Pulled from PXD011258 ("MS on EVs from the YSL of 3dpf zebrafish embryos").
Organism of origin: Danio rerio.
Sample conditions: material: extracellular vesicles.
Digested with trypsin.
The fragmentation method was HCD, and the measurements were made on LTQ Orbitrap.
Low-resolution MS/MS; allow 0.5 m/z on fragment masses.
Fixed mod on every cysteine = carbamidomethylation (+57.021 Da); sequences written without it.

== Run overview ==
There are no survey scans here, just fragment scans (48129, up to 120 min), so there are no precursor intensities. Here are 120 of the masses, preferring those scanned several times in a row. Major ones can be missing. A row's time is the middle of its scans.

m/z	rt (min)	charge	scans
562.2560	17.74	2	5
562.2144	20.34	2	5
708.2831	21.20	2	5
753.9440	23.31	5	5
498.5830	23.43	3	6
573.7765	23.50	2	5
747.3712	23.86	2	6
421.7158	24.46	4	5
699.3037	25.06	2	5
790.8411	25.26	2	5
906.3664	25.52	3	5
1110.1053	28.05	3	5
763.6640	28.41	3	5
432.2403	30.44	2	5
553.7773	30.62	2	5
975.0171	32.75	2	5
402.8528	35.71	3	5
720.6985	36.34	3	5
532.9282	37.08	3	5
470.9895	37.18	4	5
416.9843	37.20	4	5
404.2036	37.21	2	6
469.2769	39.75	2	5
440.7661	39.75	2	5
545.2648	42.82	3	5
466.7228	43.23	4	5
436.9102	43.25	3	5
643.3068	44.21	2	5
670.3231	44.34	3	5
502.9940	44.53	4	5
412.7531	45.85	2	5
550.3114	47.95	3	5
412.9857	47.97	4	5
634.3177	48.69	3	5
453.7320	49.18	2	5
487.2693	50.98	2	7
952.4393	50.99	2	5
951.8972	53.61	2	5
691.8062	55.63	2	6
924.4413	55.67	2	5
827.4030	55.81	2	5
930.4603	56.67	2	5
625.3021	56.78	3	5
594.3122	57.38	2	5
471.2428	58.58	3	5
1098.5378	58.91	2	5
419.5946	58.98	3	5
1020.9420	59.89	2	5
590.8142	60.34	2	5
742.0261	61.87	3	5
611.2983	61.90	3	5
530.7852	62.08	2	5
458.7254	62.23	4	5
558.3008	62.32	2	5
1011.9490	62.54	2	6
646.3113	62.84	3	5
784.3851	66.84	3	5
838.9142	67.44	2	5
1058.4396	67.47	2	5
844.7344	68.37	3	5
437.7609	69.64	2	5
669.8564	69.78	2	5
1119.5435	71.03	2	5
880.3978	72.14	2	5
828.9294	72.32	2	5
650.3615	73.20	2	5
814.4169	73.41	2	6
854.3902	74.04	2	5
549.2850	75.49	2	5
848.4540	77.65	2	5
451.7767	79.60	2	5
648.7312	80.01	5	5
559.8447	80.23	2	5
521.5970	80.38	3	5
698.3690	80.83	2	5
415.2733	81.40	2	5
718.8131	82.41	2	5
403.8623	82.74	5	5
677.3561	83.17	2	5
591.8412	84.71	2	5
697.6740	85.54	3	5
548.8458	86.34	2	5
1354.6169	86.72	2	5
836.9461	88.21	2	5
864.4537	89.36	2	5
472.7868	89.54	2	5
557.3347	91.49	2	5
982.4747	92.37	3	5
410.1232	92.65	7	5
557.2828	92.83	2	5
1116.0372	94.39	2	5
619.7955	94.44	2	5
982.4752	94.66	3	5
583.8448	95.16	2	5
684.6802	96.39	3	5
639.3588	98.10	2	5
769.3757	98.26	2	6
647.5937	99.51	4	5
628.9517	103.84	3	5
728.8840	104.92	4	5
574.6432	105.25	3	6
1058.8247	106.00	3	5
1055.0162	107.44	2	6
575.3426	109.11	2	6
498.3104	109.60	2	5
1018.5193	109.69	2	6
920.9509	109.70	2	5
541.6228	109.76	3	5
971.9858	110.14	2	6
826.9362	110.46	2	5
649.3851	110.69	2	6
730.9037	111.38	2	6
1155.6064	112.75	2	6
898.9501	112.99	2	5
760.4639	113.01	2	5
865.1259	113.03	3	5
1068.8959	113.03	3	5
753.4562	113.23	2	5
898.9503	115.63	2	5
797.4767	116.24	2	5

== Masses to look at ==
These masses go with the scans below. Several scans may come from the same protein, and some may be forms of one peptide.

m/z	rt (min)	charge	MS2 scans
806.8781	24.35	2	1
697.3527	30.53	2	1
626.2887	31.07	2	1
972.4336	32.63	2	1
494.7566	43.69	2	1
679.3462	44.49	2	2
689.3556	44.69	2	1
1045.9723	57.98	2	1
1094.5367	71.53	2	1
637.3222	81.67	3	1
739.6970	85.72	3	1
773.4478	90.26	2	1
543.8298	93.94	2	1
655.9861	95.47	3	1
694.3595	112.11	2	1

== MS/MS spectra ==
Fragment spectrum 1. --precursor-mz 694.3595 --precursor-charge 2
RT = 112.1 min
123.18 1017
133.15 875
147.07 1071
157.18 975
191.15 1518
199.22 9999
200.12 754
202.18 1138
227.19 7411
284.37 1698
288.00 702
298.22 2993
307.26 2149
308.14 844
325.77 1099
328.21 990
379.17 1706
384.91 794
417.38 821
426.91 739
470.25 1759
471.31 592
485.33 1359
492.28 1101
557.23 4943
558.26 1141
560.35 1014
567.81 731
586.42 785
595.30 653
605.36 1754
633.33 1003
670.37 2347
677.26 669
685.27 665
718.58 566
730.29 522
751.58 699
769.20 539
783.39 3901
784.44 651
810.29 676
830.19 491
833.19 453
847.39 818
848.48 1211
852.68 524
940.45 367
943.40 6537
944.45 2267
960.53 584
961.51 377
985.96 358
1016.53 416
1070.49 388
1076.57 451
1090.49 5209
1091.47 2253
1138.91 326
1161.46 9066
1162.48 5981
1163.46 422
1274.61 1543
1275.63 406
Peptide matches:
  LLAFCLLSYCK, probability 99%
Protein: Transformation/transcription domain-associated protein (trrap, A0A0R4ITC5)
Peak labels:
147.07,y1
307.26,y2
470.25,y3
557.23,y4
670.37,y5
783.39,y6
943.40,y7
1090.49,y8
1161.46,y9
1274.61,y10
227.19,b2
298.22,b3
605.36,b5
718.58,b6
199.22,a2
417.38,a4
685.27,p-18^2
471.31,y3+i
558.26,y4+i
784.44,y6+i
944.45,y7+i
1091.47,y8+i
1162.48,y9+i
1275.63,y10+i

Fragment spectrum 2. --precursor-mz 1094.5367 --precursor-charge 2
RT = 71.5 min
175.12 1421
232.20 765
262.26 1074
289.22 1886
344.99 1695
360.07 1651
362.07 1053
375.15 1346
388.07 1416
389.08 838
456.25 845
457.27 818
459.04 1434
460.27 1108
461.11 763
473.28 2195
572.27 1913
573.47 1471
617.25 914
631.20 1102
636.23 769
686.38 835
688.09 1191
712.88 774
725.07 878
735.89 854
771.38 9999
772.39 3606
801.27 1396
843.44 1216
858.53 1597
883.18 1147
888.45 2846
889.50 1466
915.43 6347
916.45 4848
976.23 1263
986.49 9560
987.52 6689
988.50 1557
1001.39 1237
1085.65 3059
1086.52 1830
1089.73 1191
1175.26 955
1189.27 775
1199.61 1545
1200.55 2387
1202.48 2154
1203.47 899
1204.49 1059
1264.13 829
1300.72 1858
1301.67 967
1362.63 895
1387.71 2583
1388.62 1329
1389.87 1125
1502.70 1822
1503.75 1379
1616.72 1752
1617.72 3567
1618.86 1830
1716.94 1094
Peptide matches:
  IACQVNDSTNVAGSPGELLSR, probability 99%
Protein: Transformation/transcription domain-associated protein (trrap, A0A0R4ITC5)
Peak labels:
175.12,y1
262.26,y2
375.15,y3
617.25,y5
771.38,y7
915.43,y9
986.49,y10
1199.61,y12
1300.72,y13
1387.71,y14
1502.70,y15
1616.72,y16
344.99,b3
473.28,b4
572.27,b5
686.38,b6
801.27,b7
888.45,b8
1202.48,b11
456.25,b4-17
858.53,y8 or y17^2
772.39,y7+i
889.50,b8+i
987.52,y10+i
1203.47,b11+i
1301.67,y13+i
1388.62,y14+i
1503.75,y15+i

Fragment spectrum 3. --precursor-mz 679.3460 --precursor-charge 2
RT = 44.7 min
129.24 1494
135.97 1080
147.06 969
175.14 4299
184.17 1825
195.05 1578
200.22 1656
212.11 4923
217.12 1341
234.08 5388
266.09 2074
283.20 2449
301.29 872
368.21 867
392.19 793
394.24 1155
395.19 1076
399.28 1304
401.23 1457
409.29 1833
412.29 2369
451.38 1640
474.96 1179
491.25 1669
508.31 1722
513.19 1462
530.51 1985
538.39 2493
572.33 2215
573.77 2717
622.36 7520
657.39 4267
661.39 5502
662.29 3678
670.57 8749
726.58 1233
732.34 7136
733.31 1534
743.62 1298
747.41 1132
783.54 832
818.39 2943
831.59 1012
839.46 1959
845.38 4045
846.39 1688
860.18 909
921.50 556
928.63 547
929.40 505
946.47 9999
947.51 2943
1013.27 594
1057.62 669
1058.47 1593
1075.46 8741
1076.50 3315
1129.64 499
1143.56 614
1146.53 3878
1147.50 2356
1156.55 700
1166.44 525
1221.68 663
Peptide matches:
  NPAETISHVAYR, probability 99%
Protein: Transformation/transcription domain-associated protein (trrap, A0A0R4ITC5)
Peak labels:
175.14,y1
409.29,y3
508.31,y4
732.34,y6
845.38,y7
946.47,y8
1075.46,y9
538.39,y9^2
1146.53,y10
573.77,y10^2
622.36,y11^2
212.11,b2
283.20,b3
412.29,b4
513.19,b5
392.19,y3-17
491.25,y4-17
928.63,y8-18
1057.62,y9-18
1058.47,y9-17
1129.64,y10-17
195.05,b2-17
266.09,b3-17
394.24,b4-18
1166.44,b11-17
184.17,a2
921.50,a9
670.57,p-18^2
135.97,immonium Y
733.31,y6+i
846.39,y7+i
947.51,y8+i
1076.50,y9+i
1147.50,y10+i

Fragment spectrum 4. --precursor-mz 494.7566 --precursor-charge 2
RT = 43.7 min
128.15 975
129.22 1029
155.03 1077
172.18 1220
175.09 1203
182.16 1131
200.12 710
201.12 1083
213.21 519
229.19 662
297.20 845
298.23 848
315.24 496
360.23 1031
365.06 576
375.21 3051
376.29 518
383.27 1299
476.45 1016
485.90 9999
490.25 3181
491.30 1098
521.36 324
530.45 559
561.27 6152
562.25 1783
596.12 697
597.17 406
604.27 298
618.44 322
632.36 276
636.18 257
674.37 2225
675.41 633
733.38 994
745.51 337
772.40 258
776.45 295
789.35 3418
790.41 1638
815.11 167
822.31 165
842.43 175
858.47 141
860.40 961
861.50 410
Peptide matches:
  QADLADSLR, probability 99%
Protein: Transformation/transcription domain-associated protein (trrap, A0A0R4ITC5)
Peak labels:
175.09,y1
375.21,y3
490.25,y4
561.27,y5
674.37,y6
789.35,y7
860.40,y8
200.12,b2
315.24,b3
772.40,y7-17
842.43,y8-18
182.16,b2-18
297.20,b3-18
298.23,b3-17
596.12,b6-18
172.18,a2
485.90,p-18^2
376.29,y3+i
491.30,y4+i
562.25,y5+i
675.41,y6+i
790.41,y7+i
861.50,y8+i

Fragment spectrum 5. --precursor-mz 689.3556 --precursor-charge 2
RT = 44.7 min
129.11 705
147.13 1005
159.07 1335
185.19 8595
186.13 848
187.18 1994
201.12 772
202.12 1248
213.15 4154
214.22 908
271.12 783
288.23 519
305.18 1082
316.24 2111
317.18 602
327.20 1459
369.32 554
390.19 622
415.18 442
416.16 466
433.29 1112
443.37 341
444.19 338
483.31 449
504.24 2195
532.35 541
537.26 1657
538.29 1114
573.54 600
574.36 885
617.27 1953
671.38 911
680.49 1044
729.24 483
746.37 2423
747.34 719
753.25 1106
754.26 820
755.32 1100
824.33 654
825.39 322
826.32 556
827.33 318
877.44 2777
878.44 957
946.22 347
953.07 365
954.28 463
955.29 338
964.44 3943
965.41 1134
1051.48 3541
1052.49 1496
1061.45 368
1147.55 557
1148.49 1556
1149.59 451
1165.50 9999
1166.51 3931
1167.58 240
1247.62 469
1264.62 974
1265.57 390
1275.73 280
Peptide matches:
  IVNSSMELAQSAK, probability 99%
Protein: Transformation/transcription domain-associated protein (trrap, A0A0R4ITC5)
Peak labels:
147.13,y1
305.18,y3
433.29,y4
504.24,y5
617.27,y6
746.37,y7
877.44,y8
964.44,y9
1051.48,y10
1165.50,y11
1264.62,y12
213.15,b2
327.20,b3
129.11,y1-18
201.12,y2-17
288.23,y3-17
415.18,y4-18
416.16,y4-17
1147.55,y11-18
1148.49,y11-17
574.36,y11-18^2
1247.62,y12-17
483.31,b5-18
185.19,a2
680.49,p-18^2
747.34,y7+i
878.44,y8+i
965.41,y9+i
1052.49,y10+i
1149.59,y11-17+i
1166.51,y11+i
1265.57,y12+i

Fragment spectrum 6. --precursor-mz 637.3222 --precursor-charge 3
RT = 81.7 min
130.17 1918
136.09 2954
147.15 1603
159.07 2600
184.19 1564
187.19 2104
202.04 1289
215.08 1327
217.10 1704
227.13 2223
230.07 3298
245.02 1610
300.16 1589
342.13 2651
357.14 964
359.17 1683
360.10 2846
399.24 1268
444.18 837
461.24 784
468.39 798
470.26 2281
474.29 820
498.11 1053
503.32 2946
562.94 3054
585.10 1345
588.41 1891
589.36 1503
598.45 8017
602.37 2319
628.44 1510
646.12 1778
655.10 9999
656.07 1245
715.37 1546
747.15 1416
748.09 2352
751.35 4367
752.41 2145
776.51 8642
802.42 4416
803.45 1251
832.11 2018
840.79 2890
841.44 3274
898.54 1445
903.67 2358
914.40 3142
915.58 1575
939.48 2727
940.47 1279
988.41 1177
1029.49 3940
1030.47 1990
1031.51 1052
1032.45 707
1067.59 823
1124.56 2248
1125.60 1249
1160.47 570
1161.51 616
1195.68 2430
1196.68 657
Peptide matches:
  NDEGWLAGQHSLVSQLR, probability 99%
Protein: Transformation/transcription domain-associated protein (trrap, A0A0R4ITC5)
Peak labels:
503.32,y4
602.37,y5
802.42,y7
939.48,y8
470.26,y8^2
1067.59,y9
1124.56,y10
562.94,y10^2
1195.68,y11
776.51,y14^2
841.44,y15^2
898.54,y16^2
230.07,b2
359.17,b3
461.24,y8-18^2
832.11,y15-18^2
342.13,b3-17
202.04,a2
598.45,y11^2 or b11^2
655.10,y12^2 or b12^2
715.37,y6 or b6
748.09,y13^2 or b14^2
159.07,immonium W
803.45,y7+i
940.47,y8+i
1125.60,y10+i
1196.68,y11+i

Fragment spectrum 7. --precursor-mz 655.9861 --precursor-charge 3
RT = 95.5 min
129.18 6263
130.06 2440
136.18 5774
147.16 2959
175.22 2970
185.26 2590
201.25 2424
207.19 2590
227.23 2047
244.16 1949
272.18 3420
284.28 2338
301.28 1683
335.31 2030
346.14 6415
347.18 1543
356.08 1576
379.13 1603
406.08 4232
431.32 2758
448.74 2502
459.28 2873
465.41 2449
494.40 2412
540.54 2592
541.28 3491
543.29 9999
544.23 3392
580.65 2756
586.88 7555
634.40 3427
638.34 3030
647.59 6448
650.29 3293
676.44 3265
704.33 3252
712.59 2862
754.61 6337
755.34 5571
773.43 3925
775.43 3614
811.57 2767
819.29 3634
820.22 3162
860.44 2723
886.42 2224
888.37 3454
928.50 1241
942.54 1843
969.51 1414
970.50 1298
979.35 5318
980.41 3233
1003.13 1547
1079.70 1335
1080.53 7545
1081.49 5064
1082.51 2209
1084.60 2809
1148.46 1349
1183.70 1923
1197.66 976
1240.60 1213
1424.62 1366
Peptide matches:
  [-17.0265]-QPHLGVSAITCYLHACR, probability 99%
Protein: a variant or close relative of Transformation/transcription domain-associated protein (trrap, A0A0R4ITC5)
Peak labels:
175.22,y1
335.31,y2
406.08,y3
543.29,y4
272.18,y4^2
819.29,y6
979.35,y7
1080.53,y8
540.54,y8^2
676.44,y11^2
754.61,y13^2
586.88,y15^3
346.14,b3
459.28,b4
773.43,b8
886.42,b9
494.40,b10^2
712.59,b13^2
638.34,y5-18
969.51,b10-18
431.32,a4
650.29,p-18^3
136.18,immonium Y
544.23,y4+i
980.41,y7+i
1081.49,y8+i

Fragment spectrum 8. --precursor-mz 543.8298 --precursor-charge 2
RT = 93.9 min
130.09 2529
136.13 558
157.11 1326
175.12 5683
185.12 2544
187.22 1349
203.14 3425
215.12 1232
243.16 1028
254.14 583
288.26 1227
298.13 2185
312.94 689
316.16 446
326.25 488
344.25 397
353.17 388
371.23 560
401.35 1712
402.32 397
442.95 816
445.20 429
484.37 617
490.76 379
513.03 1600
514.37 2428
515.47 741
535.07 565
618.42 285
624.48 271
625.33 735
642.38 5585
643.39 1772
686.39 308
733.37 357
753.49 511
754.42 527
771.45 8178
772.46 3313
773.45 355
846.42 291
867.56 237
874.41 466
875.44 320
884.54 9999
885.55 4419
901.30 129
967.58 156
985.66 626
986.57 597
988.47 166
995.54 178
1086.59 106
Peptide matches:
  TTLEQLLIR, probability 99%
Protein: Transformation/transcription domain-associated protein (trrap, A0A0R4ITC5)
Peak labels:
401.35,y3
514.37,y4
642.38,y5
771.45,y6
884.54,y7
442.95,y7^2
985.66,y8
203.14,b2
316.16,b3
445.20,b4
686.39,b6
157.11,y1-18
624.48,y5-18
625.33,y5-17
753.49,y6-18
754.42,y6-17
867.56,y7-17
967.58,y8-18
185.12,b2-18
298.13,b3-18
175.12,y1 or a2
288.26,y2 or a3
402.32,y3+i
515.47,y4+i
643.39,y5+i
772.46,y6+i
885.55,y7+i

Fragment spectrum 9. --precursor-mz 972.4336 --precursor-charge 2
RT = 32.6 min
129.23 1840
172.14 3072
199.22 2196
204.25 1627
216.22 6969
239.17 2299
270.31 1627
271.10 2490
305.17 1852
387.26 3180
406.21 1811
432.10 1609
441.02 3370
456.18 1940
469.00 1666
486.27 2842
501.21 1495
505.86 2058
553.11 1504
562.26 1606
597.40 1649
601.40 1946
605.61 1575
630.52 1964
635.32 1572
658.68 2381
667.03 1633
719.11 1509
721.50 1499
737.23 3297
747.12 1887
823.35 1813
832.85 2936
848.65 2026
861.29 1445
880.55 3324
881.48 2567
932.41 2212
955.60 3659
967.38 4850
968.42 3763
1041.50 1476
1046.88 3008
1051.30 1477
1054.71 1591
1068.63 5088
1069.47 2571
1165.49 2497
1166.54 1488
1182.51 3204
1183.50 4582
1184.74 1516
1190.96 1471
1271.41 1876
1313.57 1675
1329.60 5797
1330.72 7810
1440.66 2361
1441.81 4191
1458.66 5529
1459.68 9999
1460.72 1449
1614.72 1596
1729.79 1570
Peptide matches:
  SQNGVEFNTSGSTNTDTGK, probability 99%
Protein: Non-selective voltage-gated ion channel VDAC3 (zgc:56235, Q7ZV39)
Peak labels:
204.25,y2
305.17,y3
635.32,y6
823.35,y8
880.55,y9
441.02,y9^2
967.38,y10
1068.63,y11
1182.51,y12
1329.60,y13
1458.66,y14
1614.72,y16
216.22,b2
387.26,b4
486.27,b5
129.23,y1-18
1165.49,y12-17
1440.66,y14-18
199.22,b2-17
597.40,b6-18
968.42,y10+i
1069.47,y11+i
1166.54,y12-17+i

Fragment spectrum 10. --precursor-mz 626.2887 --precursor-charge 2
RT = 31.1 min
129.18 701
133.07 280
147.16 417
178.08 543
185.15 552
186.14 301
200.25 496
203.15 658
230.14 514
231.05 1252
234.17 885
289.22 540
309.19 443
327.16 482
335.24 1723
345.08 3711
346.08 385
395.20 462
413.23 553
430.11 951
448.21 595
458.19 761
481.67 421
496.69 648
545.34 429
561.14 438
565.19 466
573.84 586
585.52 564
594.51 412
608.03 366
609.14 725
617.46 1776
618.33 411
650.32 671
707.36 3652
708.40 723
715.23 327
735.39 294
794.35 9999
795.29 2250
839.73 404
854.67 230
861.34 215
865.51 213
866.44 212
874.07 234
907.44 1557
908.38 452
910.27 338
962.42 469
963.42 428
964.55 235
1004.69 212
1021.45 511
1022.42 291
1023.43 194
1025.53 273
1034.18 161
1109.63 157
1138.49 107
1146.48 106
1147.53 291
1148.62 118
Peptide matches:
  DDNLSGSDITSK, probability 99%
Protein: Transformation/transcription domain-associated protein (trrap, A0A0R4ITC5)
Peak labels:
147.16,y1
234.17,y2
335.24,y3
448.21,y4
650.32,y6
707.36,y7
794.35,y8
907.44,y9
1021.45,y10
231.05,b2
345.08,b3
458.19,b4
129.18,y1-18
327.16,b3-18
203.15,a2
430.11,a4
617.46,p-18^2
708.40,y7+i
795.29,y8+i
908.38,y9+i
1022.42,y10+i

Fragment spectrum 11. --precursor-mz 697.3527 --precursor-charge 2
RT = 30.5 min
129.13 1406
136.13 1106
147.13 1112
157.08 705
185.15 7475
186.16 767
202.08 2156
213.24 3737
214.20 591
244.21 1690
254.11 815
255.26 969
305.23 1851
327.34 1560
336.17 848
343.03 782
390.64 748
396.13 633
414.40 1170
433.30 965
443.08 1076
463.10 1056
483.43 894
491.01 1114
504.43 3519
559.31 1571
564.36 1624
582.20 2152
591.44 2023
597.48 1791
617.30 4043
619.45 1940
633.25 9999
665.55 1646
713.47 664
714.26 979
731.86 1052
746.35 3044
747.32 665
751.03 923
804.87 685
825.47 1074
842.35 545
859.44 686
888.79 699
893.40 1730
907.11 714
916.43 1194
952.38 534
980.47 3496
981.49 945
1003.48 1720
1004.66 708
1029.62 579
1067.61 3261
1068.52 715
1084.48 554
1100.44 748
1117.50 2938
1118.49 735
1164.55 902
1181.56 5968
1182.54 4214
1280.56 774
Against scan 5, the neutral mass is about 15.99 Da heavier. Recurring here: scan 5's b2, b3, y1, y3, y4, y5, y6 and y7. Shifted by that mass: scan 5's y8 to 893.40, y9 to 980.47, y10 to 1067.61, y11 to 1181.56, y12 to 1280.56.
Peptide matches:
  IVNSSM[+15.9949]ELAQSAK, probability 99%
Protein: Transformation/transcription domain-associated protein (trrap, A0A0R4ITC5)
Peak labels:
147.13,y1
305.23,y3
433.30,y4
504.43,y5
617.30,y6
746.35,y7
893.40,y8
980.47,y9
491.01,y9^2
1067.61,y10
1181.56,y11
591.44,y11^2
1280.56,y12
213.24,b2
327.34,b3
414.40,b4
129.13,y1-18
1164.55,y11-17
396.13,b4-18
483.43,b5-18
185.15,a2
747.32,y7+i
981.49,y9+i
1068.52,y10+i
1182.54,y11+i

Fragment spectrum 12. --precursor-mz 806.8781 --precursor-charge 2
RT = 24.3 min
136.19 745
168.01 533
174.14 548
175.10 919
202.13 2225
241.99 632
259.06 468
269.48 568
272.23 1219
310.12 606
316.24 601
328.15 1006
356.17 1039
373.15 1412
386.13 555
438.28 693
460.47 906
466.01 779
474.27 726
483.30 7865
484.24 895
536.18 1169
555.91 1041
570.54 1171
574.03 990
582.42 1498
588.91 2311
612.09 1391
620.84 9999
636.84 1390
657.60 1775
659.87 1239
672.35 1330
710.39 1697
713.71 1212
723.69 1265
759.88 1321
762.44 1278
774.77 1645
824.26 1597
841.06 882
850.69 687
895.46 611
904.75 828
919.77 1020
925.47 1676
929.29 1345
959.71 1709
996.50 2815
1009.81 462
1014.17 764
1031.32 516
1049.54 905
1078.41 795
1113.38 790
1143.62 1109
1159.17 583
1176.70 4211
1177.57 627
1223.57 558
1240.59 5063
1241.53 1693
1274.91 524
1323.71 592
Peptide matches:
  NSGNPM[+15.9949]ATNQVPNPR, probability 99%
Protein: Transformation/transcription domain-associated protein (trrap, A0A0R4ITC5)
Peak labels:
175.10,y1
272.23,y2
386.13,y3
483.30,y4
582.42,y5
710.39,y6
925.47,y8
996.50,y9
1143.62,y10
1240.59,y11
620.84,y11^2
202.13,b2
259.06,b3
373.15,b4
1031.32,b10
1223.57,y11-17
241.99,b3-17
356.17,b4-17
1113.38,b11-17
1323.71,b13-18
174.14,a2
484.24,y4+i
1241.53,y11+i

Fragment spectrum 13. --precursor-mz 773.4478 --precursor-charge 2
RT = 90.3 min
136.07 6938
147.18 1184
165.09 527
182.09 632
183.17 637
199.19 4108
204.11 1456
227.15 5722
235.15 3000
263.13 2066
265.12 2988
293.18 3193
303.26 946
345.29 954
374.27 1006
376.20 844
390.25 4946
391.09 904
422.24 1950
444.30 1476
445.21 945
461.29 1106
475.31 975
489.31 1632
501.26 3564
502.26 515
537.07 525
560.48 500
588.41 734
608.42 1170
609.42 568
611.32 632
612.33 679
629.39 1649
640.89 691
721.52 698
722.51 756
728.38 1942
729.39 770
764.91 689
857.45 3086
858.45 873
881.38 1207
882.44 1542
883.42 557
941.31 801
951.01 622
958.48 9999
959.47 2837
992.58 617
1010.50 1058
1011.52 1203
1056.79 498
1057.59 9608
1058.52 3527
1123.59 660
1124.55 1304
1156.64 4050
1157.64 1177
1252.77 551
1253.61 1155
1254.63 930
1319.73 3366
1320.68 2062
Peptide matches:
  LLYVVTEVQGPSIK, probability 99%
Protein: Transformation/transcription domain-associated protein (trrap, A0A0R4ITC5)
Peak labels:
147.18,y1
444.30,y4
501.26,y5
629.39,y6
728.38,y7
857.45,y8
958.48,y9
1057.59,y10
1156.64,y11
1319.73,y12
227.15,b2
390.25,b3
489.31,b4
588.41,b5
611.32,y6-18
612.33,y6-17
199.19,a2
461.29,a4
560.48,a5
136.07,immonium Y
391.09,b3+i
502.26,y5+i
729.39,y7+i
858.45,y8+i
959.47,y9+i
1058.52,y10+i
1157.64,y11+i
1320.68,y12+i

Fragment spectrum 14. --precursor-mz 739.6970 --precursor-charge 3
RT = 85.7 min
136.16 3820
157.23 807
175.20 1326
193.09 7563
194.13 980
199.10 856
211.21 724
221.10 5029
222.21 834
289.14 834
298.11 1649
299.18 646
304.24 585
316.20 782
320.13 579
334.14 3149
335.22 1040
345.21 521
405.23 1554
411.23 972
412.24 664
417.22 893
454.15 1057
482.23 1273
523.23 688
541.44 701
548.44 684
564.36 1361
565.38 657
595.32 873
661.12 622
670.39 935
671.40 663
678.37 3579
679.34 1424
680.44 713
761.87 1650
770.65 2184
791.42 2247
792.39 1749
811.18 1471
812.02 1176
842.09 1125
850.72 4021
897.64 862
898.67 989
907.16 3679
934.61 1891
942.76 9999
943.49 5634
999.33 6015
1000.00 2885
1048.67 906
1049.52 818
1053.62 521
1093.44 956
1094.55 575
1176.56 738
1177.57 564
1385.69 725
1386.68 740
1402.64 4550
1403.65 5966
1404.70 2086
Peptide matches:
  GYLAICHPEEQQLNFIER, probability 99%
Protein: Transformation/transcription domain-associated protein (trrap, A0A0R4ITC5)
Peak labels:
175.20,y1
304.24,y2
417.22,y3
564.36,y4
791.42,y6
1176.56,y9
1402.64,y11
850.72,y13^2
907.16,y14^2
942.76,y15^2
999.33,y16^2
221.10,b2
334.14,b3
405.23,b4
1385.69,y11-17
316.20,b3-18
193.09,a2
678.37,y5 or b6
770.65,y12^2 or b13^2
136.16,immonium Y
565.38,y4+i
1177.57,y9+i
1386.68,y11-17+i

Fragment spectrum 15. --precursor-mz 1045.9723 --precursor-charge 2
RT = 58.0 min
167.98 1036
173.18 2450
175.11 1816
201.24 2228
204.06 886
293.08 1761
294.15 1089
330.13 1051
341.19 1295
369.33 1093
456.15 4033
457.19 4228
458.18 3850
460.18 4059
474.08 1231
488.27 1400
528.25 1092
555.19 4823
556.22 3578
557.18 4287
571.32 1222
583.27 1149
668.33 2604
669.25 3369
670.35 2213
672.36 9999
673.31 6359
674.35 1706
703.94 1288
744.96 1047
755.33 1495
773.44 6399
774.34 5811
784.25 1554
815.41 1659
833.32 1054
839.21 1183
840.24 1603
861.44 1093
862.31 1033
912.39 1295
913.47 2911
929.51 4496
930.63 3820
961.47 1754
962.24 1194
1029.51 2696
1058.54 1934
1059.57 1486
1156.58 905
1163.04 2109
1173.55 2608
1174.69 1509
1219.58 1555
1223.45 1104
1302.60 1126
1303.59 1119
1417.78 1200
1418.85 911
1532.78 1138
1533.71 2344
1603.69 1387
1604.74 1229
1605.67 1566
Peptide matches:
  SIEGTADDEDEGVTPDTAIR, probability 99%
Protein: Sister chromatid cohesion protein PDS5 homolog A (pds5a, A1L1F4)
Peak labels:
175.11,y1
460.18,y4
672.36,y6
773.44,y7
929.51,y9
1058.54,y10
1173.55,y11
1302.60,y12
1532.78,y14
1603.69,y15
201.24,b2
330.13,b3
488.27,b5
1219.58,b12
341.19,y3-18
755.33,y7-18
912.39,y9-17
1156.58,y11-17
173.18,a2
1059.57,y10+i
1174.69,y11+i
1303.59,y12+i
1604.74,y15+i

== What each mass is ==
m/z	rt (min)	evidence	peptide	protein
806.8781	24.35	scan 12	NSGNPM[+15.9949]ATNQVPNPR	trrap
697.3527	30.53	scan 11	IVNSSM[+15.9949]ELAQSAK	trrap
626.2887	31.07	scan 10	DDNLSGSDITSK	trrap
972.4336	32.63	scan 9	SQNGVEFNTSGSTNTDTGK	Non-selective voltage-gated ion channel VDAC3 (Q7ZV39)
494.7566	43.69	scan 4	QADLADSLR	trrap
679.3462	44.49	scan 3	NPAETISHVAYR	trrap
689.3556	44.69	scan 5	IVNSSMELAQSAK	trrap
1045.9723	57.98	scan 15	SIEGTADDEDEGVTPDTAIR	pds5a
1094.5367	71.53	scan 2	IACQVNDSTNVAGSPGELLSR	trrap
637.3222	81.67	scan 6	NDEGWLAGQHSLVSQLR	trrap
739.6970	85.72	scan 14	GYLAICHPEEQQLNFIER	trrap
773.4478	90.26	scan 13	LLYVVTEVQGPSIK	trrap
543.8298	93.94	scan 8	TTLEQLLIR	trrap
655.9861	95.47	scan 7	[-17.0265]-QPHLGVSAITCYLHACR	a variant or close relative of trrap
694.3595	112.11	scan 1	LLAFCLLSYCK	trrap

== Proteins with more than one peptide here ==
- Scans 1, 2, 3, 4, 5, 6, 7, 8, 10, 11, 12, 13 and 14: 12 peptides of Transformation/transcription domain-associated protein (trrap, A0A0R4ITC5) or of its close relatives.